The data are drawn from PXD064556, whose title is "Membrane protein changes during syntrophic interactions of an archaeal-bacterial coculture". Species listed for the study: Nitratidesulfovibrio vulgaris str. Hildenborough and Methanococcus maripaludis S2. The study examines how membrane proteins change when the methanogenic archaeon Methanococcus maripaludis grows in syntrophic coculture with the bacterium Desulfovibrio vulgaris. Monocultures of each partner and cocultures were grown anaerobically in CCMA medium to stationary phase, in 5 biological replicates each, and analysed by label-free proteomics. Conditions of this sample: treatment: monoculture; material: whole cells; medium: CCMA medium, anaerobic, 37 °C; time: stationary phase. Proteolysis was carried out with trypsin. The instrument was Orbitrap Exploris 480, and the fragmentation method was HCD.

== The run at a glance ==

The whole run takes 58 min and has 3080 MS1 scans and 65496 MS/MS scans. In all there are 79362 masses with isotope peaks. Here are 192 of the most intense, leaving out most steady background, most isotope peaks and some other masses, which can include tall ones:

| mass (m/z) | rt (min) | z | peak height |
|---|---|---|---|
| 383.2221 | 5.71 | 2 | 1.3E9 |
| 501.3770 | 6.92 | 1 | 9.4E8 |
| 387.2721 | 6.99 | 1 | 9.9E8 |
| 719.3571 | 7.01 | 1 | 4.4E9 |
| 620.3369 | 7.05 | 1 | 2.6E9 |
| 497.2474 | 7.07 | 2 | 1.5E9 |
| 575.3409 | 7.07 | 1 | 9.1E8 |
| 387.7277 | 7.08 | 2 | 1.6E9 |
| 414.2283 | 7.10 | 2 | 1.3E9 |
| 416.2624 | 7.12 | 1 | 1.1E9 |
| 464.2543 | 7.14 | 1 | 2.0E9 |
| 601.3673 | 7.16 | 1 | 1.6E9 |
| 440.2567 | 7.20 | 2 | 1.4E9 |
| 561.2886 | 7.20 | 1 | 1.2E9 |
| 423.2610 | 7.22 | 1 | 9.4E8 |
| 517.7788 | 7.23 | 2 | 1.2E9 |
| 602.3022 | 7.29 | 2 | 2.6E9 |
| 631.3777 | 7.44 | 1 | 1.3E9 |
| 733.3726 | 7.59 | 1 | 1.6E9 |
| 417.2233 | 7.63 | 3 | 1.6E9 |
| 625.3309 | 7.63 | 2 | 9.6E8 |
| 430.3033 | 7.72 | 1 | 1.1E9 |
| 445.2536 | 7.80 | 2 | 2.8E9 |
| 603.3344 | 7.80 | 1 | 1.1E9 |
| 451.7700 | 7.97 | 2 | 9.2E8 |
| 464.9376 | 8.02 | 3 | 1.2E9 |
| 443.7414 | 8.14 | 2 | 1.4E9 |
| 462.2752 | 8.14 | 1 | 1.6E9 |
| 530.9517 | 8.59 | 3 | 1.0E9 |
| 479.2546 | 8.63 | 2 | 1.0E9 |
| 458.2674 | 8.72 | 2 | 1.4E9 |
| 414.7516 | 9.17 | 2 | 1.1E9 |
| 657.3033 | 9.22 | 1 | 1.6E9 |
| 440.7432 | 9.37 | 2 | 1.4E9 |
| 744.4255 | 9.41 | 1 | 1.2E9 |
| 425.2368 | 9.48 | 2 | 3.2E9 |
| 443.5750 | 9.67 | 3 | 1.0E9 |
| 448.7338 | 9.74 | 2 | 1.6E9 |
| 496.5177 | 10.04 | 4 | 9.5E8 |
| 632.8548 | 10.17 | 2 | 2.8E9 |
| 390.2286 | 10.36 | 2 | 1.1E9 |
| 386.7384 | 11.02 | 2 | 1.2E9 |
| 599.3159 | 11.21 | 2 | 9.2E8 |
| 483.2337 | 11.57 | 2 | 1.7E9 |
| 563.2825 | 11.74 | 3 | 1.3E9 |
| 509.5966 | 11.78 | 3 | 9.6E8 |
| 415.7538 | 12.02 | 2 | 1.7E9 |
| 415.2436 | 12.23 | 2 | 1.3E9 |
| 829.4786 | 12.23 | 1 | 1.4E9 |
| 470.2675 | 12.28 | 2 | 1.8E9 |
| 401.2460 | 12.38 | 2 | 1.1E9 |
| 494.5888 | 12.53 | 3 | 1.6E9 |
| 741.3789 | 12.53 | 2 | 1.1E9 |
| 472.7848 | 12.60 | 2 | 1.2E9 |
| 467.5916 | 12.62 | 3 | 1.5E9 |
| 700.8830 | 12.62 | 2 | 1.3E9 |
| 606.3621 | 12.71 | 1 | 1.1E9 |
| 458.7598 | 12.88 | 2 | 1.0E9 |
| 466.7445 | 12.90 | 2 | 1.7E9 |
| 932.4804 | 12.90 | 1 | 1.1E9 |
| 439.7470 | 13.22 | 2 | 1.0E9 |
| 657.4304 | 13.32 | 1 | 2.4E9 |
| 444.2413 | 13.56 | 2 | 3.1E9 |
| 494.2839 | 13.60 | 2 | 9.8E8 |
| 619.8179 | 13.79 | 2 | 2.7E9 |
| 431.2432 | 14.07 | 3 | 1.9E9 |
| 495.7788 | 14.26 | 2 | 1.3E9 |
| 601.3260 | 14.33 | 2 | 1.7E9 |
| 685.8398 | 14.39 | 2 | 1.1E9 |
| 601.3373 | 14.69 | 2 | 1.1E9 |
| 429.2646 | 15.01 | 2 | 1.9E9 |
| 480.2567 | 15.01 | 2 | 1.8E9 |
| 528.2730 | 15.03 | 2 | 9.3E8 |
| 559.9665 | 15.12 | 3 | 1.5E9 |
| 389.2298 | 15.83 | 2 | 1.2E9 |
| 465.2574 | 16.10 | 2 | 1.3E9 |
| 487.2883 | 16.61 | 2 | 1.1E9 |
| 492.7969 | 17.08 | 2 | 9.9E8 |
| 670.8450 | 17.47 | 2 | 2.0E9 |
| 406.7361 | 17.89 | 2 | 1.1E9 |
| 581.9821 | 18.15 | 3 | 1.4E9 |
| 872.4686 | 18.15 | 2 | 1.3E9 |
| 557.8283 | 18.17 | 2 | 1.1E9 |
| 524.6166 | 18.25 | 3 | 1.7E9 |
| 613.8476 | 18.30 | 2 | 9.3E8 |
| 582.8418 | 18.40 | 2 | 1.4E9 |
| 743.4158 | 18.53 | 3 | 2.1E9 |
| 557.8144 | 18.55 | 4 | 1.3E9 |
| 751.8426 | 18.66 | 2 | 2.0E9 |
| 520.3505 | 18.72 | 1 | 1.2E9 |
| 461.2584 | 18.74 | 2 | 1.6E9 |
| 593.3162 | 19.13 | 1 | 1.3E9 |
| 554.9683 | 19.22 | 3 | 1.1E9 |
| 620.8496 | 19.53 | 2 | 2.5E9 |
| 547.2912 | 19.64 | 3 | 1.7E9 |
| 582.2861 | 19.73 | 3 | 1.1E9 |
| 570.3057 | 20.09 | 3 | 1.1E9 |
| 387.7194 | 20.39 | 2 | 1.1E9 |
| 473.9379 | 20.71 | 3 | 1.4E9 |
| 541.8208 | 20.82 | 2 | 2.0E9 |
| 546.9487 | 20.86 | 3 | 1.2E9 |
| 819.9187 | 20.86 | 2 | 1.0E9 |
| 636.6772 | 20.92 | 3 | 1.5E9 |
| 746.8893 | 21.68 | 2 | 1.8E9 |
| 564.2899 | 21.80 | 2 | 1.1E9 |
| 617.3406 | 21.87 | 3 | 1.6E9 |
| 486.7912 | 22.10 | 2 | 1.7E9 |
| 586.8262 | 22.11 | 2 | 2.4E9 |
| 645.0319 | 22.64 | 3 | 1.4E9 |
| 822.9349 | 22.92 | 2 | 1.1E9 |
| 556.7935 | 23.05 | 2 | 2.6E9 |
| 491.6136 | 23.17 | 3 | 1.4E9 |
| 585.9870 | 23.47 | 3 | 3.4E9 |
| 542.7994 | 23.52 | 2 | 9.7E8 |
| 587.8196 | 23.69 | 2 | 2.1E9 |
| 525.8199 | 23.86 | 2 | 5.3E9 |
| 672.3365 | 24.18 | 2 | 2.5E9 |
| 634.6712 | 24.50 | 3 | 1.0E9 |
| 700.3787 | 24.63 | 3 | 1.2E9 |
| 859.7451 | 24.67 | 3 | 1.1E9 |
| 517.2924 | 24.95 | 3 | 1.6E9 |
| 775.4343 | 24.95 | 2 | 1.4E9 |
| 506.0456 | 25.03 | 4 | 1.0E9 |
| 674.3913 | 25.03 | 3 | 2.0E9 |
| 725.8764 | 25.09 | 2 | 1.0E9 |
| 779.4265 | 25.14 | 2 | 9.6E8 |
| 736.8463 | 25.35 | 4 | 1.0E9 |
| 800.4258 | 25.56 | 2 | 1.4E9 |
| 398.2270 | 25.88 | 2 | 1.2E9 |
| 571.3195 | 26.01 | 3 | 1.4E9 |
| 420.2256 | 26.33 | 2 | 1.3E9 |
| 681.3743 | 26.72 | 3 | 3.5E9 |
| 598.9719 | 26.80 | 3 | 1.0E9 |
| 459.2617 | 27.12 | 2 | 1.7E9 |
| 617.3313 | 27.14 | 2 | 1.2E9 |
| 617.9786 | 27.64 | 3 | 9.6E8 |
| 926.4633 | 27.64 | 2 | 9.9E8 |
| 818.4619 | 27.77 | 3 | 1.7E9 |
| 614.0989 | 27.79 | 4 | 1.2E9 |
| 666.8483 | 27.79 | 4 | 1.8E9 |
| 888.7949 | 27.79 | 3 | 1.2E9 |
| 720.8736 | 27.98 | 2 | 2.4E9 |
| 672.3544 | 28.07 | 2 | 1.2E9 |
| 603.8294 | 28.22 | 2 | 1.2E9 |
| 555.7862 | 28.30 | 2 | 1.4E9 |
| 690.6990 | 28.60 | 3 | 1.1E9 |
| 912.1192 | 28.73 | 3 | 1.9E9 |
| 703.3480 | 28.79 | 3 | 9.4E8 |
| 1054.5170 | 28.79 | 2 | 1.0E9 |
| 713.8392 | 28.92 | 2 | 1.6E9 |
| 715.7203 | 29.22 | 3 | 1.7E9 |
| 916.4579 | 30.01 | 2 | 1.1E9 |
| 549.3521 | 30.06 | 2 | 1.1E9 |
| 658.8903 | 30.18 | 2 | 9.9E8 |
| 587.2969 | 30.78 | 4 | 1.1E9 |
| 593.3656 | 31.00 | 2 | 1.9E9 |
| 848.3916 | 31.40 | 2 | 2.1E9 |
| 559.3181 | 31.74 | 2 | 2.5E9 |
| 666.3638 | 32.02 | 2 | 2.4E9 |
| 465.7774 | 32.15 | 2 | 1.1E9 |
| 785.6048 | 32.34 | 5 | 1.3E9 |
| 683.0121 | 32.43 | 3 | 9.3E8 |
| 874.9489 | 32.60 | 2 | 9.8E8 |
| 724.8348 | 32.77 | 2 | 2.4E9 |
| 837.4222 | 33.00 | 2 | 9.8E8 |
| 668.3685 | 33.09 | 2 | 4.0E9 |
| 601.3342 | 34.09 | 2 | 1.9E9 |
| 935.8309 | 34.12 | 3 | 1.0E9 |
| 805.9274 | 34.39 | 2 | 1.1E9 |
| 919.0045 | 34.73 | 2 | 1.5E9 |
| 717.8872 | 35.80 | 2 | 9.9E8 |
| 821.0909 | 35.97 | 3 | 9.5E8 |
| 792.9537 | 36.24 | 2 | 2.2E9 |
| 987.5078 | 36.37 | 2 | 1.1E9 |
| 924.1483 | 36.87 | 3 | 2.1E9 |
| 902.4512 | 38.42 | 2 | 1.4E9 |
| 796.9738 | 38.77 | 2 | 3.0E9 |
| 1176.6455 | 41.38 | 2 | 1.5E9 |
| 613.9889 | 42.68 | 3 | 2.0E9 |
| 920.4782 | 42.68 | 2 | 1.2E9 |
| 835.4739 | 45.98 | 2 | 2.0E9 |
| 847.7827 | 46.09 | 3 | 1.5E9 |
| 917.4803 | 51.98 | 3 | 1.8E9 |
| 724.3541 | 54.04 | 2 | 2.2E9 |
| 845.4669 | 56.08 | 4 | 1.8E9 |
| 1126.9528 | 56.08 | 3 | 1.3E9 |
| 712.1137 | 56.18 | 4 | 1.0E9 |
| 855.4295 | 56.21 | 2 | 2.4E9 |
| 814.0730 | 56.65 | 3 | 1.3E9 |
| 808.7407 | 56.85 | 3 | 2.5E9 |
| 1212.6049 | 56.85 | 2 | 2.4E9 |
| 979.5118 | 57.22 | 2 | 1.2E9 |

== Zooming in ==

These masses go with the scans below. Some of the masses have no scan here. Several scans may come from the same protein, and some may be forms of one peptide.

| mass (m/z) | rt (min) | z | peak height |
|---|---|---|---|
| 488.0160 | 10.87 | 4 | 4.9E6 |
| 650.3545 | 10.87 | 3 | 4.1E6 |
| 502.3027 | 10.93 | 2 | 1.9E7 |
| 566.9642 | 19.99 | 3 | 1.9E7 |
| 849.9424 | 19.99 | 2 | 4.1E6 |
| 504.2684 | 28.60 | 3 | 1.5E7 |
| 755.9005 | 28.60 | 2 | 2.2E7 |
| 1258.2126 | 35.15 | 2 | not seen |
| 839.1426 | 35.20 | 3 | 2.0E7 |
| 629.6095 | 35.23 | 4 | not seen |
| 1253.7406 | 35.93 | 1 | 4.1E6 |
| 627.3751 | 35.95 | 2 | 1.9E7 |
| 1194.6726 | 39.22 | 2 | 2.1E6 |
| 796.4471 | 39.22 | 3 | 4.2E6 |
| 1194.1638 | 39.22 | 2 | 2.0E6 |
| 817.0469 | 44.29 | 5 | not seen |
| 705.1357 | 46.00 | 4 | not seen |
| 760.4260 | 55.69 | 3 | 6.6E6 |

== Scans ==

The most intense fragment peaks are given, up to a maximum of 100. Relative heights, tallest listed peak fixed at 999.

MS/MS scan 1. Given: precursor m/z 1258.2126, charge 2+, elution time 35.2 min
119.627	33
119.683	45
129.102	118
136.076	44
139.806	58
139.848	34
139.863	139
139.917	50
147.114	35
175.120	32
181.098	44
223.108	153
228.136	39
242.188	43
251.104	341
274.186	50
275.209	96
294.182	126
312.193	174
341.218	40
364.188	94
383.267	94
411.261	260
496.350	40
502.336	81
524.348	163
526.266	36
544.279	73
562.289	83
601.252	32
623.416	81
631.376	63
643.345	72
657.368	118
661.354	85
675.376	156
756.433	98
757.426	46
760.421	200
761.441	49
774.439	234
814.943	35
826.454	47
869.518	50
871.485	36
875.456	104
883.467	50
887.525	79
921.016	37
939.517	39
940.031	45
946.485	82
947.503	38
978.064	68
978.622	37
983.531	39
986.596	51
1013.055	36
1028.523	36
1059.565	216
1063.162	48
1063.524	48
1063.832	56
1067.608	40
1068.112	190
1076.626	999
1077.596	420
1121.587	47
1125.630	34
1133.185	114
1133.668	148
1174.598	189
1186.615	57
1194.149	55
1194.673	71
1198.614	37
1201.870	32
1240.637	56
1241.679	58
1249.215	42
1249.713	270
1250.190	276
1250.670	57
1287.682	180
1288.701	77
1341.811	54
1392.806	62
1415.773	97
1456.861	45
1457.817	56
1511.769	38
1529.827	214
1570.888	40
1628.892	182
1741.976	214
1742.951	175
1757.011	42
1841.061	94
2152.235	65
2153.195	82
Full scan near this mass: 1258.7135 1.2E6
Peaks accounted for: 147.114 [y1 +K]; 275.209 [y2 +K]; 502.336 [y4 +NL]; 631.376 [y5 +E]; 760.421 [y6 +E]; 875.456 [y7 +D]; 946.485 [y8 +A]; 1059.565 [y9 +L]; 1174.598 [y10 +D]; 1287.682 [y11 +I]; 1415.773 [y12 +K]; 1529.827 [y13 +N]; 1628.892 [y14 +V]; 814.943 [y14(2+)]; 1741.976 [y15 +I]; 871.485 [y15(2+)]; 1841.061 [y16 +V]; 921.016 [y16(2+)]; 2152.235 [y19 +PTL]; 1076.626 [y19(2+)]; 251.104 [b2 +SY]; 364.188 [b3 +I]; 562.289 [b5 +PT]; 675.376 [b6 +L]; 774.439 [b7 +V]; 887.525 [b8 +I]; 986.596 [b9 +V]; 1341.811 [b12 +NKI]; 1456.861 [b13 +D]; 129.102 [y1-18]; 1067.608 [y19-18(2+)]; 1068.112 [y19-17(2+)]; 544.279 [b5-18]; 657.368 [b6-18]; 756.433 [b7-18]; 869.518 [b8-18]; 223.108 [a2]; 1249.215 [p-18(2+)]; 1249.713 [p-17(2+)]; 228.136 [internal NL]; 242.188 [internal KI]; 294.182 [internal IPT-18]; 312.193 [internal IPT]; 411.261 [internal PTLV]; 524.348 [internal PTLVI]; 623.416 [internal PTLVIV]; 136.076 [imm Y]
Matches:
#1 SYIPTLVIVNKIDLADEENLKK - 0.99

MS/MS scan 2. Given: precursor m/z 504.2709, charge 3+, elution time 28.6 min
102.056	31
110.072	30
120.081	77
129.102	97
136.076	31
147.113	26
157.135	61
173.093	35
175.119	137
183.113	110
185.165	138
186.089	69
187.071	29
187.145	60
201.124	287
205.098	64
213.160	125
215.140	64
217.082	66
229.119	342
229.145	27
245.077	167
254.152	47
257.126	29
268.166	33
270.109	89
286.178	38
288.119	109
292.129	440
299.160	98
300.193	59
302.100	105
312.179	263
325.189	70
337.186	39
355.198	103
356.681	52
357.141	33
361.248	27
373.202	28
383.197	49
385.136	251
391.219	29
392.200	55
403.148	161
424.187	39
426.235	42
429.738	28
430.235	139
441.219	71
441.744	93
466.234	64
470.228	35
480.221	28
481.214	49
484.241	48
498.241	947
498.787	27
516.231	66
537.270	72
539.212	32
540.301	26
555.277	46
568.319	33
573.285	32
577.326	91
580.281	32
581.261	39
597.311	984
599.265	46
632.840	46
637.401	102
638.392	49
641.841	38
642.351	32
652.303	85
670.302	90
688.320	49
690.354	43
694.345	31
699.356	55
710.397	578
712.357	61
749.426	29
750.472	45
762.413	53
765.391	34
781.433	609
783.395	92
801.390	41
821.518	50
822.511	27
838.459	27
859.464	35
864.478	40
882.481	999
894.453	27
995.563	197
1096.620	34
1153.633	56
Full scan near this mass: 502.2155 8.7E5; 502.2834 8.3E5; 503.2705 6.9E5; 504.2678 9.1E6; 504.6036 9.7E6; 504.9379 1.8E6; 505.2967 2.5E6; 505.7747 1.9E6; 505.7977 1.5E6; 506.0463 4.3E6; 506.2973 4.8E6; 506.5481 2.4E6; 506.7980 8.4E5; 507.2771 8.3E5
Peaks accounted for: 175.119 [y1 +R]; 312.179 [y2 +H]; 441.219 [y3 +E]; 498.241 [y4 +G]; 597.311 [y5 +V]; 299.160 [y5(2+)]; 710.397 [y6 +I]; 781.433 [y7 +A]; 391.219 [y7(2+)]; 882.481 [y8 +T]; 441.744 [y8(2+)]; 995.563 [y9 +I]; 1096.620 [y10 +T]; 1153.633 [y11 +G]; 577.326 [y11(2+)]; 641.841 [y12(2+) +E]; 699.356 [y13(2+) +D]; 229.119 [b2 +ID]; 516.231 [b5 +EGT]; 481.214 [y4-17]; 580.281 [y5-17]; 864.478 [y8-18]; 540.301 [y10-17(2+)]; 568.319 [y11-18(2+)]; 632.840 [y12-18(2+)]; 690.354 [y13-18(2+)]; 712.357 [b7-18]; 783.395 [b8-18]; 201.124 [a2]; 173.093 [internal TA]; 185.165 [internal IV-28]; 187.071 [internal EG]; 187.145 [internal TI-28]; 213.160 [internal IV]; 215.140 [internal TI]; 217.082 [internal DE-28]; 245.077 [internal DE]; 268.166 [internal ITA-18]; 270.109 [internal EGT-18]; 286.178 [internal ITA]; 288.119 [internal EGT]; 302.100 [internal DEG]; 403.148 [internal DEGT]; 102.056 [imm E]; 110.072 [imm H]
Matches:
#1 IDEGTITAIVGEHR - 0.99
Likely co-fragmented peptide: ANAIYLLTK (2+), giving 147.113 [y1]; 186.089 [b2]; 257.126 [b3]; 361.248 [y3]; 750.472 [y6]; 821.518 [y7]

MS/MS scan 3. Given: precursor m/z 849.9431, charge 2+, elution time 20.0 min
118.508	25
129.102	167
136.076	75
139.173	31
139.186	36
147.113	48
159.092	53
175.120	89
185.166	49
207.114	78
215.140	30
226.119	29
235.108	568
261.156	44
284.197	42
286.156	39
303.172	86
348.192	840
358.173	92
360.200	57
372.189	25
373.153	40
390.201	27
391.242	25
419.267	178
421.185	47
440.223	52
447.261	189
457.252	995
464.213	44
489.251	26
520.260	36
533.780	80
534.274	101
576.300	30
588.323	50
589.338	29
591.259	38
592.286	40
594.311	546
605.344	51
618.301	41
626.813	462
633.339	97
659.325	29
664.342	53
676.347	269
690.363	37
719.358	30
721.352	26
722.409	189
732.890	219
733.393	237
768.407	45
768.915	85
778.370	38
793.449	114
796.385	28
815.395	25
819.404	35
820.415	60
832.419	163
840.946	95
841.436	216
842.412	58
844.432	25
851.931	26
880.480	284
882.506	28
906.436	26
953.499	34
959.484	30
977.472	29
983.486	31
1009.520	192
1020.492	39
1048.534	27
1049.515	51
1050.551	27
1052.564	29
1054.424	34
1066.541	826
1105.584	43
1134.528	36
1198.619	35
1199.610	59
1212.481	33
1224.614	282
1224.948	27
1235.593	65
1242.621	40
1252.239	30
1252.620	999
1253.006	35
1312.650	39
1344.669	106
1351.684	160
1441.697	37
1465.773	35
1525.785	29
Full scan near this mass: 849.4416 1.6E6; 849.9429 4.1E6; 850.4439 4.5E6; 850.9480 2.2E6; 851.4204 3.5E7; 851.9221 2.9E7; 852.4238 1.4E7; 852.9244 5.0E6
Peaks accounted for: 175.120 [y1 +R]; 360.200 [y3 +GQ]; 457.252 [y4 +P]; 594.311 [y5 +H]; 722.409 [y6 +K]; 793.449 [y7 +A]; 880.480 [y8 +S]; 1009.520 [y9 +E]; 1066.541 [y10 +G]; 1252.620 [y11 +W]; 626.813 [y11(2+)]; 1351.684 [y12 +V]; 676.347 [y12(2+)]; 732.890 [y13(2+) +L]; 768.407 [y14(2+) +A]; 235.108 [b2 +YA]; 348.192 [b3 +L]; 447.261 [b4 +V]; 633.339 [b5 +W]; 690.363 [b6 +G]; 819.404 [b7 +E]; 906.436 [b8 +S]; 977.472 [b9 +A]; 1242.621 [b11 +KH]; 440.223 [y4-17]; 1048.534 [y10-18]; 1049.515 [y10-17]; 1235.593 [y11-17]; 618.301 [y11-17(2+)]; 1224.614 [b11-18]; 207.114 [a2]; 419.267 [a4]; 605.344 [a5]; 284.197 [internal ALV]; 286.156 [internal VW]; 373.153 [internal WGE]; 136.076 [imm Y]; 159.092 [imm W]; 733.393 [y13(2+) M+1]
Matches:
#1 YALVWGESAKHPGQR - 0.99

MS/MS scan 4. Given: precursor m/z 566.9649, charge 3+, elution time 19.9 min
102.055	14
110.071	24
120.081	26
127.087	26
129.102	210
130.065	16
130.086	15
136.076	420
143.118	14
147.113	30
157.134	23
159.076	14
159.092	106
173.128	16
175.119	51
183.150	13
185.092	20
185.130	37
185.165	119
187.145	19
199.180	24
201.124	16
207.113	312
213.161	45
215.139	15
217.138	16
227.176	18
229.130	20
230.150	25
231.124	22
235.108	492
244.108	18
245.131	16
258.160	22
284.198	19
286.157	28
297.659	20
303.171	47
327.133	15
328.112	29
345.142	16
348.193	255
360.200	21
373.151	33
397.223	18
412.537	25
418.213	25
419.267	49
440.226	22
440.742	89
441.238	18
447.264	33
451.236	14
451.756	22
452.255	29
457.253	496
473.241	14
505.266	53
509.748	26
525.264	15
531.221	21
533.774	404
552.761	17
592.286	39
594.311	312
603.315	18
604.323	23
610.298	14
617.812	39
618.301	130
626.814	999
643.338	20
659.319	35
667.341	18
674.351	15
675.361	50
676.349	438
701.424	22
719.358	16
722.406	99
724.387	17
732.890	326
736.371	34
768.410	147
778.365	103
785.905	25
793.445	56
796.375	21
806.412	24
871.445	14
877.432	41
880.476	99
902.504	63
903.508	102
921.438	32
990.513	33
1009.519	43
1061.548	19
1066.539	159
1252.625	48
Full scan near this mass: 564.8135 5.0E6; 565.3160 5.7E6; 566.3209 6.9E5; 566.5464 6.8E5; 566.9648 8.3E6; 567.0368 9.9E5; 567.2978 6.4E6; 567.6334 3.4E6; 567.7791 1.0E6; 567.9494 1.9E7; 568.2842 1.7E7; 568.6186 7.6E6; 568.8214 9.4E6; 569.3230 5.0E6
Same neutral mass as scan 3, at another charge and at about the same time. The peaks in common include scan 3's y8, y9, y10, y11, y11(2+), y12(2+), y13(2+) and y14(2+).
Peaks accounted for: 175.119 [y1 +R]; 360.200 [y3 +GQ]; 457.253 [y4 +P]; 229.130 [y4(2+)]; 594.311 [y5 +H]; 297.659 [y5(2+)]; 722.406 [y6 +K]; 793.445 [y7 +A]; 397.223 [y7(2+)]; 880.476 [y8 +S]; 440.742 [y8(2+)]; 1009.519 [y9 +E]; 505.266 [y9(2+)]; 1066.539 [y10 +G]; 533.774 [y10(2+)]; 1252.625 [y11 +W]; 626.814 [y11(2+)]; 676.349 [y12(2+) +V]; 451.236 [y12(3+)]; 732.890 [y13(2+) +L]; 768.410 [y14(2+) +A]; 235.108 [b2 +YA]; 348.193 [b3 +L]; 447.264 [b4 +V]; 440.226 [y4-17]; 525.264 [y10-17(2+)]; 617.812 [y11-18(2+)]; 618.301 [y11-17(2+)]; 667.341 [y12-18(2+)]; 207.113 [a2]; 419.267 [a4]; 157.134 [internal AL-28]; 159.076 [internal SA]; 185.130 [internal AL]; 185.165 [internal LV-28]; 213.161 [internal LV]; 244.108 [internal WG]; 258.160 [internal VW-28]; 284.198 [internal ALV]; 286.157 [internal VW]; 345.142 [internal GESA]; 373.151 [internal WGE]; 102.055 [imm E]; 110.071 [imm H]; 136.076 [imm Y]; 159.092 [imm W]
Matches:
#1 YALVWGESAKHPGQR - 0.99

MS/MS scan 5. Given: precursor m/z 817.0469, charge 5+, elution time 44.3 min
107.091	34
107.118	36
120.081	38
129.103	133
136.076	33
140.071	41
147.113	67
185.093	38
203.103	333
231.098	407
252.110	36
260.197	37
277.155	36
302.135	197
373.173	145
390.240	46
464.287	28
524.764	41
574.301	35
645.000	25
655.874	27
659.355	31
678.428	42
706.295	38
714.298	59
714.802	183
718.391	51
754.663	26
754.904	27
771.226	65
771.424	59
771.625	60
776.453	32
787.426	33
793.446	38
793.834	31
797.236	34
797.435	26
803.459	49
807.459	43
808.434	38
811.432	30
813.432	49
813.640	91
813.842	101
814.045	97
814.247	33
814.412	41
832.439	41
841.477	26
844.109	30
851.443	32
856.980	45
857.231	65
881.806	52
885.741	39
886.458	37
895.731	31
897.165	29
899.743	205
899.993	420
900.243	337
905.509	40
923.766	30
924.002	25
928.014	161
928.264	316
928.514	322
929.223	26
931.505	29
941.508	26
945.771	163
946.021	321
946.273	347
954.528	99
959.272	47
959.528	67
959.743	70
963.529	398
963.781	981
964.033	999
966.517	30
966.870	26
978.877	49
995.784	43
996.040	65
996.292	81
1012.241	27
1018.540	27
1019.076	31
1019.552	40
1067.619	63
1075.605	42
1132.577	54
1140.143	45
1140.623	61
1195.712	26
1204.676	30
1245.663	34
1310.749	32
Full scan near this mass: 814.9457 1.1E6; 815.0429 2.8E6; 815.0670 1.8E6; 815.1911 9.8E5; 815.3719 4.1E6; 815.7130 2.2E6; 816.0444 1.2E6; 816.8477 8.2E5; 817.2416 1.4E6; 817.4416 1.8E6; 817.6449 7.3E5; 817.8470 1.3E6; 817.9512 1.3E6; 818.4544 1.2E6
Peaks accounted for: 147.113 [y1 +K]; 260.197 [y2 +I]; 464.287 [y4 +GF]; 678.428 [y6 +TL]; 807.459 [y7 +E]; 954.528 [y8 +F]; 1067.619 [y9 +I]; 1195.712 [y10 +K]; 1310.749 [y11 +D]; 655.874 [y11(2+)]; 776.453 [y13(2+) +LK]; 905.509 [y15(2+) +EE]; 1019.076 [y17(2+) +NL]; 1075.605 [y18(2+) +I]; 1140.143 [y19(2+) +E]; 978.877 [y25(3+)]; 231.098 [b2 +TE]; 302.135 [b3 +A]; 373.173 [b4 +A]; 814.412 [b8]; 524.764 [b10(2+) +PH]; 574.301 [b11(2+) +V]; 844.109 [b23(3+)]; 881.806 [b24(3+) +L]; 129.103 [y1-18]; 390.240 [y3-17]; 203.103 [a2]; 813.432 [p-18(5+)]; 813.640 [p-17(5+)]; 120.081 [imm F]; 813.842 [p-17(5+) M+1]; 814.045 [p-17(5+) M+2]; 814.247 [p-17(5+) M+3]
Matches:
#1 TEAAIGDRPHVFVSGHKEINLEELKDKIFETLGFIK - 0.99

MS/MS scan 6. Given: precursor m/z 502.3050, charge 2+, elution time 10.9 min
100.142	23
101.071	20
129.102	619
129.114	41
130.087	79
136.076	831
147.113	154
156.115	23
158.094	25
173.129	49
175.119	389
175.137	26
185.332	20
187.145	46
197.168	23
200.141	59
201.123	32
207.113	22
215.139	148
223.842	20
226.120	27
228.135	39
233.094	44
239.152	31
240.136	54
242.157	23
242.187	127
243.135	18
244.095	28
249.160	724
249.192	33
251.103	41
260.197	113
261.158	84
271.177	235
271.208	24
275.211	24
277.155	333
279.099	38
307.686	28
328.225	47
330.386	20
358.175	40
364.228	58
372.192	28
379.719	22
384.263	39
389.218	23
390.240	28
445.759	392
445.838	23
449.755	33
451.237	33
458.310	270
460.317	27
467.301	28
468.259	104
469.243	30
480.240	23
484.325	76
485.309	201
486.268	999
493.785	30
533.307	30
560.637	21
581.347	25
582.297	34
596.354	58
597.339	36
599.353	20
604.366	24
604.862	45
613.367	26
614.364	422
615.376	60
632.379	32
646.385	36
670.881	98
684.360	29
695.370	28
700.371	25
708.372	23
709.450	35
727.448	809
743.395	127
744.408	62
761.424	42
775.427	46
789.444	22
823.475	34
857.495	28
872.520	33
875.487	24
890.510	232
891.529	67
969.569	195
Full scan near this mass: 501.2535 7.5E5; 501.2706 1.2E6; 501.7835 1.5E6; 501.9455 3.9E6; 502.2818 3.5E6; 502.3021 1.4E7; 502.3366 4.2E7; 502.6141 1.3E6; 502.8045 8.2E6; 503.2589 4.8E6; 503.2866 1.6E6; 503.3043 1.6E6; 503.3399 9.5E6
Peaks accounted for: 147.113 [y1 +K]; 261.158 [y3 +GG]; 389.218 [y4 +Q]; 486.268 [y5 +P]; 614.364 [y6 +K]; 307.686 [y6(2+)]; 727.448 [y7 +L]; 364.228 [y7(2+)]; 890.510 [y8 +Y]; 445.759 [y8(2+)]; 277.155 [b2 +LY]; 390.240 [b3 +L]; 857.495 [b8]; 129.102 [y1-18]; 130.087 [y1-17]; 372.192 [y4-17]; 469.243 [y5-17]; 597.339 [y6-17]; 249.160 [a2]; 493.785 [p-17(2+)]; 226.120 [internal PQ]; 242.187 [internal LK]; 467.301 [internal LKPQ]; 101.071 [imm Q]; 136.076 [imm Y]
Matches:
#1 LYLKPQGGK - 0.99

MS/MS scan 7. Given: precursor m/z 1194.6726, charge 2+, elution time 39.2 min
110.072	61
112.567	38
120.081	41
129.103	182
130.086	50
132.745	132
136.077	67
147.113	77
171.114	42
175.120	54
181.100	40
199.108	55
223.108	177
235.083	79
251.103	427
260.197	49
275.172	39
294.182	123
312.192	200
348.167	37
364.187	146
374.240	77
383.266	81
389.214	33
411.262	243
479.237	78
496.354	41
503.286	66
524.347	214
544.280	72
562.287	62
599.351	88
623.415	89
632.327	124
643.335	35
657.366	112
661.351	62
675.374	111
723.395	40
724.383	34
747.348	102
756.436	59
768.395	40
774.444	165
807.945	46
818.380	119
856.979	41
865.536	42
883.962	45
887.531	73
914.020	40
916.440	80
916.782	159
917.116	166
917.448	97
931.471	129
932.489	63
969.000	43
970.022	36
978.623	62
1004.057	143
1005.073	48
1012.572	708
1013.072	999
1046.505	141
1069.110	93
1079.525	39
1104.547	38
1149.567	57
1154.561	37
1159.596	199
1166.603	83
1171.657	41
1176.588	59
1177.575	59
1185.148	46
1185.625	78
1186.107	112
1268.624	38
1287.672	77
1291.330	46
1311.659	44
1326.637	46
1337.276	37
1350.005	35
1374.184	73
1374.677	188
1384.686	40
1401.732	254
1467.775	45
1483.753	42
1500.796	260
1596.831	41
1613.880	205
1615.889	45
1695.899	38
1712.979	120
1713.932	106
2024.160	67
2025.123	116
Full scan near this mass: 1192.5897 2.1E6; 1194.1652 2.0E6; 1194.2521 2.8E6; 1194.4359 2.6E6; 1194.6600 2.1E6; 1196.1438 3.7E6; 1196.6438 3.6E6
Peaks accounted for: 147.113 [y1 +K]; 260.197 [y2 +L]; 374.240 [y3 +N]; 503.286 [y4 +E]; 632.327 [y5 +E]; 747.348 [y6 +D]; 818.380 [y7 +A]; 931.471 [y8 +L]; 1046.505 [y9 +D]; 1159.596 [y10 +I]; 1287.672 [y11 +K]; 1401.732 [y12 +N]; 1500.796 [y13 +V]; 1613.880 [y14 +I]; 856.979 [y15(2+) +V]; 2024.160 [y18 +PTL]; 1012.572 [y18(2+)]; 1069.110 [y19(2+) +I]; 251.103 [b2 +SY]; 364.187 [b3 +I]; 562.287 [b5 +PT]; 675.374 [b6 +L]; 774.444 [b7 +V]; 887.531 [b8 +I]; 129.103 [y1-18]; 130.086 [y1-17]; 1384.686 [y12-17]; 1483.753 [y13-17]; 1596.831 [y14-17]; 1695.899 [y15-17]; 1004.057 [y18-17(2+)]; 544.280 [b5-18]; 657.366 [b6-18]; 756.436 [b7-18]; 223.108 [a2]; 1185.148 [p-18(2+)]; 171.114 [internal PT-28]; 199.108 [internal PT]; 294.182 [internal IPT-18]; 312.192 [internal IPT]; 411.262 [internal PTLV]; 524.347 [internal PTLVI]; 623.415 [internal PTLVIV]; 136.077 [imm Y]; 1013.072 [y18(2+) M+1]
Matches:
#1 SYIPTLVIVNKIDLADEENLK picked at isotope +1 - 0.90

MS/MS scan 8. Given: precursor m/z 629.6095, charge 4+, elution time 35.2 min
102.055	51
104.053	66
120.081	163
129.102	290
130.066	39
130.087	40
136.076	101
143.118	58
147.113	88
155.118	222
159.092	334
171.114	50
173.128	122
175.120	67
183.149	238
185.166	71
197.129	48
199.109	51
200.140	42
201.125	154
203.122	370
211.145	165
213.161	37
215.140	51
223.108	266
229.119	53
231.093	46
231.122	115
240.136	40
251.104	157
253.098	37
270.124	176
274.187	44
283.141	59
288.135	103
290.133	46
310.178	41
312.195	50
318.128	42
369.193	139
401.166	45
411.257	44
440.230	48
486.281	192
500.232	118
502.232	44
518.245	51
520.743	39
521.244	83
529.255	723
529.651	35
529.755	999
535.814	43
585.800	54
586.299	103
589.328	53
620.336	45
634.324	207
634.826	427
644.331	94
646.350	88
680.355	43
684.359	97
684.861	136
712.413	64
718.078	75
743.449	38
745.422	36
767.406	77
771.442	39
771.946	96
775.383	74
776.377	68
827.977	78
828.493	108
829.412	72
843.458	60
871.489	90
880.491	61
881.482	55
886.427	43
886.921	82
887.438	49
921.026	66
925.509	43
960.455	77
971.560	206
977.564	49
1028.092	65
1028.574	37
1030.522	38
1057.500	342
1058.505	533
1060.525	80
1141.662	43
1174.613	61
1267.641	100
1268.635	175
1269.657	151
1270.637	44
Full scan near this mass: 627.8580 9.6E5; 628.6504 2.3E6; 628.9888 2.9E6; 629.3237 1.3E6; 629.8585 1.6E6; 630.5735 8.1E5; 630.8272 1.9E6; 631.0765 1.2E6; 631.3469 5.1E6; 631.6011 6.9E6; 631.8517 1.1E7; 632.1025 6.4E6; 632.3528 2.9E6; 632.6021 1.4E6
Same neutral mass as scan 1, at another charge and at about the same time. Shared peaks include scan 1's b2, y1, y10, y15(2+) and y16(2+).
Peaks accounted for: 147.113 [y1 +K]; 1174.613 [y10]; 871.489 [y15(2+)]; 921.026 [y16(2+) +V]; 977.564 [y17(2+) +L]; 1028.092 [y18(2+) +T]; 718.078 [y19(3+) +P]; 251.104 [b2 +SY]; 129.102 [y1-18]; 130.087 [y1-17]; 1269.657 [y11-18]; 1270.637 [y11-17]; 223.108 [a2]; 102.055 [imm E]; 136.076 [imm Y]
Matches:
#1 SYIPTLVIVNKIDLADEENLKK - 0.90
Likely co-fragmented peptide: VMWTVPLPGQMGFHQR (3+), giving 175.120 [y1]; 518.245 [b4]; 644.331 [y5]; 960.455 [y8]; 1057.500 [y9]; 1267.641 [y11]

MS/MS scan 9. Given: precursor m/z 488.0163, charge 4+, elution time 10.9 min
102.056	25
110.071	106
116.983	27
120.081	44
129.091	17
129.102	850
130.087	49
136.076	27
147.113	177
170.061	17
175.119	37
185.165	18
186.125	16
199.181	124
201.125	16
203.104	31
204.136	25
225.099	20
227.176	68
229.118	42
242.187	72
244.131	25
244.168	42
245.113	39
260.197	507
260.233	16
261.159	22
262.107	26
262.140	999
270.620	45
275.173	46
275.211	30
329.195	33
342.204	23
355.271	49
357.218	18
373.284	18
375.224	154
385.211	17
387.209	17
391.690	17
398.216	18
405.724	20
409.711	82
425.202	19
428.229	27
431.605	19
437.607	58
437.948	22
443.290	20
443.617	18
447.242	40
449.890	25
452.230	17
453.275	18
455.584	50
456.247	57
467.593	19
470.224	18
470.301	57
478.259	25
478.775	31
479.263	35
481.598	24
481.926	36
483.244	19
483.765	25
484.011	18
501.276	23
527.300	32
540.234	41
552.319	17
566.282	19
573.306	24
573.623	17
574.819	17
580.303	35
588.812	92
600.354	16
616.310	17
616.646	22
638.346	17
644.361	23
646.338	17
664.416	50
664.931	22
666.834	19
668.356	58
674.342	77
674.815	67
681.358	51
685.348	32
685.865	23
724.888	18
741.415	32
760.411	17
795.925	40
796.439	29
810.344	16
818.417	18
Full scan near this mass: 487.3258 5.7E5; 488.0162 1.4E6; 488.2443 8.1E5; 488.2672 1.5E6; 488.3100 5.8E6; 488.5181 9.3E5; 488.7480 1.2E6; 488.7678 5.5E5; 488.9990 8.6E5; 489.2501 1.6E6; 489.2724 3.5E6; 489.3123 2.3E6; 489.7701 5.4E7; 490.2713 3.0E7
Peaks accounted for: 147.113 [y1 +K]; 428.229 [y4 +SGH]; 527.300 [y5 +V]; 668.356 [y12(2+)]; 724.888 [y13(2+) +I]; 760.411 [y14(2+) +A]; 795.925 [y15(2+) +A]; 501.276 [b5]; 588.812 [b11(2+)]; 638.346 [b12(2+) +V]; 129.102 [y1-18]; 130.087 [y1-17]; 447.242 [y8-17(2+)]; 580.303 [b11-17(2+)]; 483.765 [p-17(4+)]; 102.056 [imm E]; 110.071 [imm H]; 120.081 [imm F]
Matches:
#1 KTEAAIGDRPHVFVSGHK - 0.90

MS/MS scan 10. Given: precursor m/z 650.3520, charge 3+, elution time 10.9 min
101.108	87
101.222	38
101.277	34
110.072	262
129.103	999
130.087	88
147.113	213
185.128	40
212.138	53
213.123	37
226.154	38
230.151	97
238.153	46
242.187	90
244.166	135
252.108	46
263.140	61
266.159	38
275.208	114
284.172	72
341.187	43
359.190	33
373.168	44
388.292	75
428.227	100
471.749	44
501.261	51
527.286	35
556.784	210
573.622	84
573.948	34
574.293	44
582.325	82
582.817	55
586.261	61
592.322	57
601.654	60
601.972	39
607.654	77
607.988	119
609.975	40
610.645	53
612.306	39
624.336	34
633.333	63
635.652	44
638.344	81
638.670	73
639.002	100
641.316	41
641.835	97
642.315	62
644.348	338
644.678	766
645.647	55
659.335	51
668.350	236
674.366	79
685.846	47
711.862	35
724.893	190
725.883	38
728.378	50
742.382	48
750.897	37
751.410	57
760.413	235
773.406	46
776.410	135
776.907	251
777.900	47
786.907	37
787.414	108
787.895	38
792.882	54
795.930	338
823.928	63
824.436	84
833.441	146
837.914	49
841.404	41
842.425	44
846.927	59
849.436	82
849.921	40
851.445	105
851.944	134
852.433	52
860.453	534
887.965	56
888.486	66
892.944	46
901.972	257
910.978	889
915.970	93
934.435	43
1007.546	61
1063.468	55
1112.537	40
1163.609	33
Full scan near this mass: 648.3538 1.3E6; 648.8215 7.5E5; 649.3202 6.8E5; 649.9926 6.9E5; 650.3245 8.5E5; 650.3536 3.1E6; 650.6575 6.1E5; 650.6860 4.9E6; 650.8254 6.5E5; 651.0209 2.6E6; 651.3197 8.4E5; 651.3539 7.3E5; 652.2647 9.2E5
The same neutral mass as scan 9, in a different charge state and at about the same time. The peaks in common include scan 9's b12(2+), y1, y4, y12(2+), y13(2+), y14(2+) and y15(2+).
Peaks accounted for: 147.113 [y1 +K]; 284.172 [y2 +H]; 428.227 [y4 +SG]; 674.366 [y6 +FV]; 1007.546 [y9 +PHV]; 582.325 [y10(2+) +R]; 668.350 [y12(2+) +GD]; 724.893 [y13(2+) +I]; 760.413 [y14(2+) +A]; 795.930 [y15(2+) +A]; 860.453 [y16(2+) +E]; 910.978 [y17(2+) +T]; 607.654 [y17(3+)]; 230.151 [b2 +KT]; 359.190 [b3 +E]; 501.261 [b5 +AA]; 471.749 [b9(2+)]; 638.344 [b12(2+) +PHV]; 833.441 [b16(2+)]; 901.972 [b17(2+) +H]; 129.103 [y1-18]; 130.087 [y1-17]; 751.410 [y14-18(2+)]; 787.414 [y15-17(2+)]; 851.445 [y16-18(2+)]; 851.944 [y16-17(2+)]; 212.138 [b2-18]; 213.123 [b2-17]; 824.436 [b16-18(2+)]; 101.108 [a1]; 644.348 [p-18(3+)]; 644.678 [p-17(3+)]; 185.128 [internal AI]; 110.072 [imm H]; 607.988 [y17(3+) M+1]
Matches:
#1 KTEAAIGDRPHVFVSGHK - 0.99

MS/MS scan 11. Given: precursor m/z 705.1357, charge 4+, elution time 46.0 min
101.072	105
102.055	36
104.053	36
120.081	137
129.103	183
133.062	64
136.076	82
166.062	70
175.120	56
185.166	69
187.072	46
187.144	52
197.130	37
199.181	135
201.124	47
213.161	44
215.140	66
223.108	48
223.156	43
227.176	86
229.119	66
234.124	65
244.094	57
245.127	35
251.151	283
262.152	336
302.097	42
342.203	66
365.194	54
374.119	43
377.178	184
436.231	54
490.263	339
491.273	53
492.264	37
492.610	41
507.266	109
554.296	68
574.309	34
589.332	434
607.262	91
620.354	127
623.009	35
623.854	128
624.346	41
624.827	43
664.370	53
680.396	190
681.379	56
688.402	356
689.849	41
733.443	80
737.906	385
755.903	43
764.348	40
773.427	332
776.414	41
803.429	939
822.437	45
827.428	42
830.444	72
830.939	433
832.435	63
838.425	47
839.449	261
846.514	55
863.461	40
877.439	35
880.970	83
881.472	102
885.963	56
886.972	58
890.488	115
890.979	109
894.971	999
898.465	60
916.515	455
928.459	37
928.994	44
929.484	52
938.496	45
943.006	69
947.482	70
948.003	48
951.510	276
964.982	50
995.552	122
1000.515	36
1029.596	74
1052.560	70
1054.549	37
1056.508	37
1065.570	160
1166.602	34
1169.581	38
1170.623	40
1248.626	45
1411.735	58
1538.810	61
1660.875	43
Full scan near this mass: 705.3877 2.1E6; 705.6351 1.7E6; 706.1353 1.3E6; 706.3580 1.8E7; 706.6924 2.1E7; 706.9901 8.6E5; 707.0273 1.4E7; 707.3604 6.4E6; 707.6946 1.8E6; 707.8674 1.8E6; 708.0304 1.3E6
Peaks accounted for: 175.120 [y1 +R]; 262.152 [y2 +S]; 377.178 [y3 +D]; 490.263 [y4 +L]; 589.332 [y5 +V]; 688.402 [y6 +V]; 803.429 [y7 +D]; 916.515 [y8 +I]; 1029.596 [y9 +L]; 251.151 [b2 +IH]; 365.194 [b3 +N]; 436.231 [b4 +A]; 507.266 [b5 +A]; 620.354 [b6 +I]; 733.443 [b7 +L]; 846.514 [b8 +I]; 623.854 [b11(2+) +RED]; 680.396 [b12(2+) +I]; 737.906 [b13(2+) +D]; 773.427 [b14(2+) +A]; 1660.875 [b15 +D]; 830.939 [b15(2+)]; 554.296 [b15(3+)]; 894.971 [b16(2+) +Q]; 951.510 [b17(2+) +L]; 1065.570 [b19(2+) +ID]; 245.127 [y2-17]; 885.963 [b16-18(2+)]; 943.006 [b17-17(2+)]; 223.156 [a2]; 185.166 [internal VL-28]; 187.072 [internal DA]; 199.181 [internal IL-28]; 201.124 [internal DI-28]; 213.161 [internal VL]; 227.176 [internal IL]; 229.119 [internal DI]; 244.094 [internal DQ]; 302.097 [internal DAD]; 342.203 [internal LID]; 101.072 [imm Q]; 102.055 [imm E]
Matches:
#1 IHNAAILIREDIDADQLIDVVLDSR - 0.99

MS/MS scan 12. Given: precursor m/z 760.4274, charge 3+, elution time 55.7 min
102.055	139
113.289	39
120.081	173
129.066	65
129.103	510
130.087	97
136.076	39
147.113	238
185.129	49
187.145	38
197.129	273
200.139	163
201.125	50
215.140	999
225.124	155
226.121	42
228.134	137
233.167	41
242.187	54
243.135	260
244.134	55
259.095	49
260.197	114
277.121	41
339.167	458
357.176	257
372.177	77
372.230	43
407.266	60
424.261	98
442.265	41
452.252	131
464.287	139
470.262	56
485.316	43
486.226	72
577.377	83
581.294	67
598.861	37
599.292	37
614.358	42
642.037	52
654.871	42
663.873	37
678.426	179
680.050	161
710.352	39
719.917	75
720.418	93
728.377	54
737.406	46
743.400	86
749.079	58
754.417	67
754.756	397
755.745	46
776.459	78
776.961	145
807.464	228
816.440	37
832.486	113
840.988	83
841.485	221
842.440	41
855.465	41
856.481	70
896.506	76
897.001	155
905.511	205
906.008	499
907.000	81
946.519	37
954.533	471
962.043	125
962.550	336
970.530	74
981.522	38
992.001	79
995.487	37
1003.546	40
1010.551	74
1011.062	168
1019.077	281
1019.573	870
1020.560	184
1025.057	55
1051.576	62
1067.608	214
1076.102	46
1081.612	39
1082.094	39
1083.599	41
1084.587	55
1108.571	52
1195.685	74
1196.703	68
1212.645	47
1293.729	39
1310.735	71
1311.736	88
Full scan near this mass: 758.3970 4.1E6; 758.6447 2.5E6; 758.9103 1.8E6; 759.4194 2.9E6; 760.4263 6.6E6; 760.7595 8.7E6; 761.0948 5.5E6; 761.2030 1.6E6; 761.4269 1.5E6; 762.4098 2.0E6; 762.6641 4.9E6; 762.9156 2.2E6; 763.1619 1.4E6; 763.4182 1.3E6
Against scan 5, this peptide measures about 1801.94 Da lighter. Shared peaks include scan 5's y6, y7, y8, y9, y11, y13(2+), y15(2+) and y17(2+).
Peaks accounted for: 147.113 [y1 +K]; 260.197 [y2 +I]; 407.266 [y3 +F]; 464.287 [y4 +G]; 577.377 [y5 +L]; 678.426 [y6 +T]; 807.464 [y7 +E]; 954.533 [y8 +F]; 1067.608 [y9 +I]; 1195.685 [y10 +K]; 1310.735 [y11 +D]; 719.917 [y12(2+) +K]; 776.459 [y13(2+) +L]; 840.988 [y14(2+) +E]; 905.511 [y15(2+) +E]; 962.043 [y16(2+) +L]; 1019.077 [y17(2+) +N]; 243.135 [b2 +EI]; 357.176 [b3 +N]; 470.262 [b4 +L]; 599.292 [b5 +E]; 1212.645 [b10]; 1010.551 [b17(2+)]; 129.103 [y1-18]; 130.087 [y1-17]; 242.187 [y2-18]; 1293.729 [y11-17]; 896.506 [y15-18(2+)]; 897.001 [y15-17(2+)]; 225.124 [b2-18]; 339.167 [b3-18]; 452.252 [b4-18]; 581.294 [b5-18]; 728.377 [b12-17(2+)]; 102.055 [a1]; 215.140 [a2]; 442.265 [a4]; 754.417 [p-18(3+)]; 754.756 [p-17(3+)]; 200.139 [internal IN-28]; 228.134 [internal IN]; 259.095 [internal EE]; 277.121 [internal FE]; 372.177 [internal LEE]; 120.081 [imm F]; 720.418 [y12(2+) M+1]; 776.961 [y13(2+) M+1]; 1311.736 [y11 M+1]
Matches:
#1 EINLEELKDKIFETLGFIK - 0.99

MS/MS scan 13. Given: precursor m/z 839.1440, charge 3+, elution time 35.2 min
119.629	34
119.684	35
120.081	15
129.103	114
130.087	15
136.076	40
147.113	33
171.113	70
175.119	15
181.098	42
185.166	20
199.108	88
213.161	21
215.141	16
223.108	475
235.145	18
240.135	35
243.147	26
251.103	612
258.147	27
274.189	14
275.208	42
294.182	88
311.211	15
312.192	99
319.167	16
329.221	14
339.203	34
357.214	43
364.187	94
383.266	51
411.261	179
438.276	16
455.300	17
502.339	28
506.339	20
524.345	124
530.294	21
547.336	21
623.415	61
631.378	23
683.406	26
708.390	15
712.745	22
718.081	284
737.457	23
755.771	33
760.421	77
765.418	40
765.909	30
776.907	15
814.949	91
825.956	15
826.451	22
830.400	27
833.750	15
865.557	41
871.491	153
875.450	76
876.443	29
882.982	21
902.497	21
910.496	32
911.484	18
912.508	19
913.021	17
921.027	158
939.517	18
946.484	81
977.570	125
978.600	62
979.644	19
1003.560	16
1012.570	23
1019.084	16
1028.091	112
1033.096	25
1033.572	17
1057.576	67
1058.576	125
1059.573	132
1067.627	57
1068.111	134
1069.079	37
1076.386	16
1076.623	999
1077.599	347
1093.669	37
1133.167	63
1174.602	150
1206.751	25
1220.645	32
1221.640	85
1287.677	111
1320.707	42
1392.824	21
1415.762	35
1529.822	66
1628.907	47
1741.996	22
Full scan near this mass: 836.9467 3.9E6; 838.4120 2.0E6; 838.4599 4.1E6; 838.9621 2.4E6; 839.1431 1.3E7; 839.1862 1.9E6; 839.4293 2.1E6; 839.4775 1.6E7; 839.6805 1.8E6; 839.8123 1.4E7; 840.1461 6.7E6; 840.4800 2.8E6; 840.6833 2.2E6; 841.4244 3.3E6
The same neutral mass as scan 1, in a different charge state and at about the same time. Recurring here: scan 1's y12, y13, y14, y14(2+), y15, y15(2+), y16(2+) and y19(2+).
Peaks accounted for: 147.113 [y1 +K]; 275.208 [y2 +K]; 502.339 [y4 +NL]; 631.378 [y5 +E]; 760.421 [y6 +E]; 875.450 [y7 +D]; 946.484 [y8 +A]; 1059.573 [y9 +L]; 530.294 [y9(2+)]; 1174.602 [y10 +D]; 1287.677 [y11 +I]; 1415.762 [y12 +K]; 708.390 [y12(2+)]; 1529.822 [y13 +N]; 765.418 [y13(2+)]; 1628.907 [y14 +V]; 814.949 [y14(2+)]; 1741.996 [y15 +I]; 871.491 [y15(2+)]; 921.027 [y16(2+) +V]; 977.570 [y17(2+) +L]; 1028.091 [y18(2+) +T]; 1076.623 [y19(2+) +P]; 718.081 [y19(3+)]; 1133.167 [y20(2+) +I]; 755.771 [y20(3+)]; 251.103 [b2 +SY]; 364.187 [b3 +I]; 129.103 [y1-18]; 130.087 [y1-17]; 912.508 [y16-17(2+)]; 1019.084 [y18-18(2+)]; 1067.627 [y19-18(2+)]; 1068.111 [y19-17(2+)]; 223.108 [a2]; 181.098 [internal PT-18]; 185.166 [internal LV-28]; 199.108 [internal PT]; 213.161 [internal LV]; 215.141 [internal TL]; 243.147 [internal NK]; 294.182 [internal IPT-18]; 312.192 [internal IPT]; 411.261 [internal PTLV]; 455.300 [internal IVNK]; 524.345 [internal PTLVI]; 623.415 [internal PTLVIV]; 136.076 [imm Y]
Matches:
#1 SYIPTLVIVNKIDLADEENLKK - 0.99
Likely co-fragmented peptide: VASVVYPLMQVNDIK (2+), giving 171.113 [b2]; 258.147 [b3]; 357.214 [b4]; 1057.576 [y9]; 1220.645 [y10]

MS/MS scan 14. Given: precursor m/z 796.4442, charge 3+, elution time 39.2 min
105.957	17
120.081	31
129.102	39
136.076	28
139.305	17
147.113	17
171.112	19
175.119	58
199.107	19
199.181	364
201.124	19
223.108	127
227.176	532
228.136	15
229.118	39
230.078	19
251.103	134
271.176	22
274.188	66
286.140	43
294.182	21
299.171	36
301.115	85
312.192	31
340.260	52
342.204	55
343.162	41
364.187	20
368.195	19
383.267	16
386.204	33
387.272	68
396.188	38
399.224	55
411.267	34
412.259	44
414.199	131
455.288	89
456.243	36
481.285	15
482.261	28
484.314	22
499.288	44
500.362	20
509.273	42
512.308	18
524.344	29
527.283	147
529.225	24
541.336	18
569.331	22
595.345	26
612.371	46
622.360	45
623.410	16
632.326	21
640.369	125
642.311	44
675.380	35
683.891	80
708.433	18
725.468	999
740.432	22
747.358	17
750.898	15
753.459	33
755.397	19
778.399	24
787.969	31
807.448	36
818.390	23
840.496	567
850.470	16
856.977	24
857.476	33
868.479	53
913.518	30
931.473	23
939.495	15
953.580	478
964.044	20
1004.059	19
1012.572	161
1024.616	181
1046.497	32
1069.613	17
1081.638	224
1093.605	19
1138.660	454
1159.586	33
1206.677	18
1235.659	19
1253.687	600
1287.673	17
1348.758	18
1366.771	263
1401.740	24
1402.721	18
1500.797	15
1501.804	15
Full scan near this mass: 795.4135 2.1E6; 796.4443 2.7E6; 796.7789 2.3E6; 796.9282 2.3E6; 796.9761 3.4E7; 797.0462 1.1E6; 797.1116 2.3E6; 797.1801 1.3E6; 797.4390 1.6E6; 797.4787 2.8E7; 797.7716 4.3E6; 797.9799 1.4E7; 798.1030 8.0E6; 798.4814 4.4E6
Relative to scan 8, the neutral mass is about 128.10 Da lighter. Recurring here: that scan's b2 and y1. Shifted by that mass, divided by the ion's charge: that scan's y10 to 1046.497 (y9 here), y15(2+) to 807.448 (y14(2+) here), y16(2+) to 856.977 (y15(2+) here), y17(2+) to 913.518 (y16(2+) here), y18(2+) to 964.044 (y17(2+) here).
Peaks accounted for: 147.113 [y1 +K]; 632.326 [y5]; 747.358 [y6 +D]; 818.390 [y7 +A]; 931.473 [y8 +L]; 1046.497 [y9 +D]; 1159.586 [y10 +I]; 1287.673 [y11 +K]; 1401.740 [y12 +N]; 1500.797 [y13 +V]; 750.898 [y13(2+)]; 807.448 [y14(2+) +I]; 856.977 [y15(2+) +V]; 913.518 [y16(2+) +L]; 964.044 [y17(2+) +T]; 1012.572 [y18(2+) +P]; 251.103 [b2 +SY]; 364.187 [b3 +I]; 675.380 [b6 +PTL]; 129.102 [y1-18]; 1004.059 [y18-17(2+)]; 223.108 [a2]; 136.076 [imm Y]; 857.476 [y15(2+) M+1]; 1501.804 [y13 M+1]
Matches:
#1 SYIPTLVIVNKIDLADEENLK - 0.90
Likely co-fragmented peptide: LLLDGGAIDPQLIVR (2+), giving 175.119 [y1]; 227.176 [b2]; 274.188 [y2]; 340.260 [b3]; 387.272 [y3]; 455.288 [b4]; 512.308 [b5]; 569.331 [b6]; 640.369 [b7]; 725.468 [y6]; 840.496 [y7]; 868.479 [b9]; 953.580 [y8]; 1024.616 [y9]; 1081.638 [y10]; 1138.660 [y11]; 1206.677 [b12]; 1253.687 [y12]; 1366.771 [y13]

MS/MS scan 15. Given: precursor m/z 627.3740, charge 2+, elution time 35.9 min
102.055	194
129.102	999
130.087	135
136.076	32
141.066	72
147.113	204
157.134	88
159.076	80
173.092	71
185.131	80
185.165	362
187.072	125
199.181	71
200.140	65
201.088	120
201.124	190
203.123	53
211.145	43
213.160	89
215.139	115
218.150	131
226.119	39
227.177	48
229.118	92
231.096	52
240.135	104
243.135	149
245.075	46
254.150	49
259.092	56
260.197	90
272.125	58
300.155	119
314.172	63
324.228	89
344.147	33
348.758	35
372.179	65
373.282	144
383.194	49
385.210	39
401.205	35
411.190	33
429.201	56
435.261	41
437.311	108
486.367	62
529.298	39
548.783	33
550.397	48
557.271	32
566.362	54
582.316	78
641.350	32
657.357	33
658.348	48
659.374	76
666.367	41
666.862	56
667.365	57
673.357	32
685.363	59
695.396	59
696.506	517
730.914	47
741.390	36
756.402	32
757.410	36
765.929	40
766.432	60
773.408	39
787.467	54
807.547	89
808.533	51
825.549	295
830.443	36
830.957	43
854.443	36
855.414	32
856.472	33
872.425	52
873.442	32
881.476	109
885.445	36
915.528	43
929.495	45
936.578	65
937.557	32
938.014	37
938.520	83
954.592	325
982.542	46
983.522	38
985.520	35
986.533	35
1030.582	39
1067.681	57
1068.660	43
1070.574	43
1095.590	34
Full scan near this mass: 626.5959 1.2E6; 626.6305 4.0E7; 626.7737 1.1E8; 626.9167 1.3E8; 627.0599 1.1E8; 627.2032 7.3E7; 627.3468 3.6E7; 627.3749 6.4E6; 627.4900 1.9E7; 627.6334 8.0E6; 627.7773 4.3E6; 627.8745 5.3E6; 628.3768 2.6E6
Peaks accounted for: 147.113 [y1 +K]; 260.197 [y2 +L]; 373.282 [y3 +I]; 486.367 [y4 +I]; 696.506 [y6 +PL]; 348.758 [y6(2+)]; 825.549 [y7 +E]; 954.592 [y8 +E]; 1067.681 [y9 +L]; 187.072 [b2 +AD]; 300.155 [b3 +L]; 429.201 [b4 +E]; 881.476 [b8]; 129.102 [y1-18]; 130.087 [y1-17]; 807.547 [y7-18]; 808.533 [y7-17]; 936.578 [y8-18]; 937.557 [y8-17]; 411.190 [b4-18]; 159.076 [a2]; 401.205 [a4]; 324.228 [internal PLI]; 372.179 [internal LEE]; 437.311 [internal PLII]; 550.397 [internal PLIIL]; 102.055 [imm E]
Matches:
#1 ADLEEPLIILK - 0.99

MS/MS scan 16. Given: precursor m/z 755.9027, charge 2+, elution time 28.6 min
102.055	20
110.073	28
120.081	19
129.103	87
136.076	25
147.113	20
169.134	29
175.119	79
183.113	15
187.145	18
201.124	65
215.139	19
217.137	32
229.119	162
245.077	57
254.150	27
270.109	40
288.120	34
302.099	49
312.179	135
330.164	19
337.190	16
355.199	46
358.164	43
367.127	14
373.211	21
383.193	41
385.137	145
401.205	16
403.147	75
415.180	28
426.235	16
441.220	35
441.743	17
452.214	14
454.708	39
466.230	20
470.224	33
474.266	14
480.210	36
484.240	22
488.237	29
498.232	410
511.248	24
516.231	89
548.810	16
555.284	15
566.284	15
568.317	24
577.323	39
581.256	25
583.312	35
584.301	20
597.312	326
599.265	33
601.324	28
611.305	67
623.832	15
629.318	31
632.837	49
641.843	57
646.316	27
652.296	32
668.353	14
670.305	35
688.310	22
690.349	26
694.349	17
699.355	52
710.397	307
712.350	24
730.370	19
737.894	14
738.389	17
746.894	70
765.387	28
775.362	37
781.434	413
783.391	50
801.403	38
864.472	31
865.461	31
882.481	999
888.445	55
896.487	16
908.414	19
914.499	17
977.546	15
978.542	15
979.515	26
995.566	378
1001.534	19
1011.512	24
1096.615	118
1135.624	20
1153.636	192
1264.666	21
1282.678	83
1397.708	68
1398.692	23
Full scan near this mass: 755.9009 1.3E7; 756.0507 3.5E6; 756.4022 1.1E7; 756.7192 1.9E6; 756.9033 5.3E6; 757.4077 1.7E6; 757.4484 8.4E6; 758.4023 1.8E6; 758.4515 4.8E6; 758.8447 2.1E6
The same neutral mass as scan 2, in a different charge state and at about the same time. Shared peaks include scan 2's y8, y8(2+), y9, y10, y11, y11(2+), y12(2+) and y13(2+).
Peaks accounted for: 175.119 [y1 +R]; 312.179 [y2 +H]; 441.220 [y3 +E]; 597.312 [y5 +VG]; 710.397 [y6 +I]; 781.434 [y7 +A]; 882.481 [y8 +T]; 441.743 [y8(2+)]; 995.566 [y9 +I]; 1096.615 [y10 +T]; 548.810 [y10(2+)]; 1153.636 [y11 +G]; 577.323 [y11(2+)]; 1282.678 [y12 +E]; 641.843 [y12(2+)]; 1397.708 [y13 +D]; 699.355 [y13(2+)]; 229.119 [b2 +ID]; 358.164 [b3 +E]; 415.180 [b4 +G]; 516.231 [b5 +T]; 629.318 [b6 +I]; 730.370 [b7 +T]; 801.403 [b8 +A]; 864.472 [y8-18]; 865.461 [y8-17]; 978.542 [y9-17]; 1135.624 [y11-18]; 568.317 [y11-18(2+)]; 1264.666 [y12-18]; 632.837 [y12-18(2+)]; 690.349 [y13-18(2+)]; 611.305 [b6-18]; 712.350 [b7-18]; 783.391 [b8-18]; 201.124 [a2]; 330.164 [a3]; 488.237 [a5]; 601.324 [a6]; 746.894 [p-18(2+)]; 187.145 [internal TI-28]; 215.139 [internal TI]; 245.077 [internal DE]; 270.109 [internal EGT-18]; 288.120 [internal EGT]; 302.099 [internal DEG]; 373.211 [internal GTIT]; 401.205 [internal EGTI]; 403.147 [internal DEGT]; 102.055 [imm E]; 110.073 [imm H]
Matches:
#1 IDEGTITAIVGEHR - 0.99
Likely co-fragmented peptide: IMPGIHQNGGM(ox)IIIEGDIEGR (3+), giving 474.266 [y4]; 646.316 [y6]; 775.362 [y7]; 888.445 [y8]; 1001.534 [y9]

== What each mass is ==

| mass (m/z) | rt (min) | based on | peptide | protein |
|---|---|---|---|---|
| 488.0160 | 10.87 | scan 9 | KTEAAIGDRPHVFVSGHK | GTP1/OBG family:ATP/GTP-binding site motif A (P-loop):TGS domain:Small GTP-binding protein domain (Q6LXA9) |
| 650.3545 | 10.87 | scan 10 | KTEAAIGDRPHVFVSGHK | GTP1/OBG family:ATP/GTP-binding site motif A (P-loop):TGS domain:Small GTP-binding protein domain (Q6LXA9) |
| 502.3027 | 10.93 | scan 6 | LYLKPQGGK | GTP1/OBG family:ATP/GTP-binding site motif A (P-loop):TGS domain:Small GTP-binding protein domain (Q6LXA9) |
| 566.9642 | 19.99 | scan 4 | YALVWGESAKHPGQR | GTP1/OBG family:ATP/GTP-binding site motif A (P-loop):TGS domain:Small GTP-binding protein domain (Q6LXA9) |
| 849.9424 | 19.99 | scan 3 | YALVWGESAKHPGQR | GTP1/OBG family:ATP/GTP-binding site motif A (P-loop):TGS domain:Small GTP-binding protein domain (Q6LXA9) |
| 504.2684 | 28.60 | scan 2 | IDEGTITAIVGEHR | GTP1/OBG family:ATP/GTP-binding site motif A (P-loop):TGS domain:Small GTP-binding protein domain (Q6LXA9) |
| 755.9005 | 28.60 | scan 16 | IDEGTITAIVGEHR | GTP1/OBG family:ATP/GTP-binding site motif A (P-loop):TGS domain:Small GTP-binding protein domain (Q6LXA9) |
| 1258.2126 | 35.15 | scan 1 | SYIPTLVIVNKIDLADEENLKK | GTP1/OBG family:ATP/GTP-binding site motif A (P-loop):TGS domain:Small GTP-binding protein domain (Q6LXA9) |
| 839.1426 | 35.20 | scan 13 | SYIPTLVIVNKIDLADEENLKK | GTP1/OBG family:ATP/GTP-binding site motif A (P-loop):TGS domain:Small GTP-binding protein domain (Q6LXA9) |
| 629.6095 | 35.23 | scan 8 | SYIPTLVIVNKIDLADEENLKK | GTP1/OBG family:ATP/GTP-binding site motif A (P-loop):TGS domain:Small GTP-binding protein domain (Q6LXA9) |
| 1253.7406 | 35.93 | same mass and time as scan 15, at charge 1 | ADLEEPLIILK | GTP1/OBG family:ATP/GTP-binding site motif A (P-loop):TGS domain:Small GTP-binding protein domain (Q6LXA9) |
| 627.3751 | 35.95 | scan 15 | ADLEEPLIILK | GTP1/OBG family:ATP/GTP-binding site motif A (P-loop):TGS domain:Small GTP-binding protein domain (Q6LXA9) |
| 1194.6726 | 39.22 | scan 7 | SYIPTLVIVNKIDLADEENLK picked at isotope +1 | GTP1/OBG family:ATP/GTP-binding site motif A (P-loop):TGS domain:Small GTP-binding protein domain (Q6LXA9) |
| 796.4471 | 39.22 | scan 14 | SYIPTLVIVNKIDLADEENLK | GTP1/OBG family:ATP/GTP-binding site motif A (P-loop):TGS domain:Small GTP-binding protein domain (Q6LXA9) |
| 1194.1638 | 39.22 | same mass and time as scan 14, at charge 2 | SYIPTLVIVNKIDLADEENLK | GTP1/OBG family:ATP/GTP-binding site motif A (P-loop):TGS domain:Small GTP-binding protein domain (Q6LXA9) |
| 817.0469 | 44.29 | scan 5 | TEAAIGDRPHVFVSGHKEINLEELKDKIFETLGFIK | GTP1/OBG family:ATP/GTP-binding site motif A (P-loop):TGS domain:Small GTP-binding protein domain (Q6LXA9) |
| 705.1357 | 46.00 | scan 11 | IHNAAILIREDIDADQLIDVVLDSR | GTP1/OBG family:ATP/GTP-binding site motif A (P-loop):TGS domain:Small GTP-binding protein domain (Q6LXA9) |
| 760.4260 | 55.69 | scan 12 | EINLEELKDKIFETLGFIK | GTP1/OBG family:ATP/GTP-binding site motif A (P-loop):TGS domain:Small GTP-binding protein domain (Q6LXA9) |

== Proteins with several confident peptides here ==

- Scans 1, 2, 3, 4, 5, 6, 7, 8, 9, 10, 11, 12, 13, 14, 15 and 16: 10 peptides of GTP1/OBG family:ATP/GTP-binding site motif A (P-loop):TGS domain:Small GTP-binding protein domain (MMP1443, Q6LXA9). These scans cover residues 202-318 and 339-353 of its 374 residues.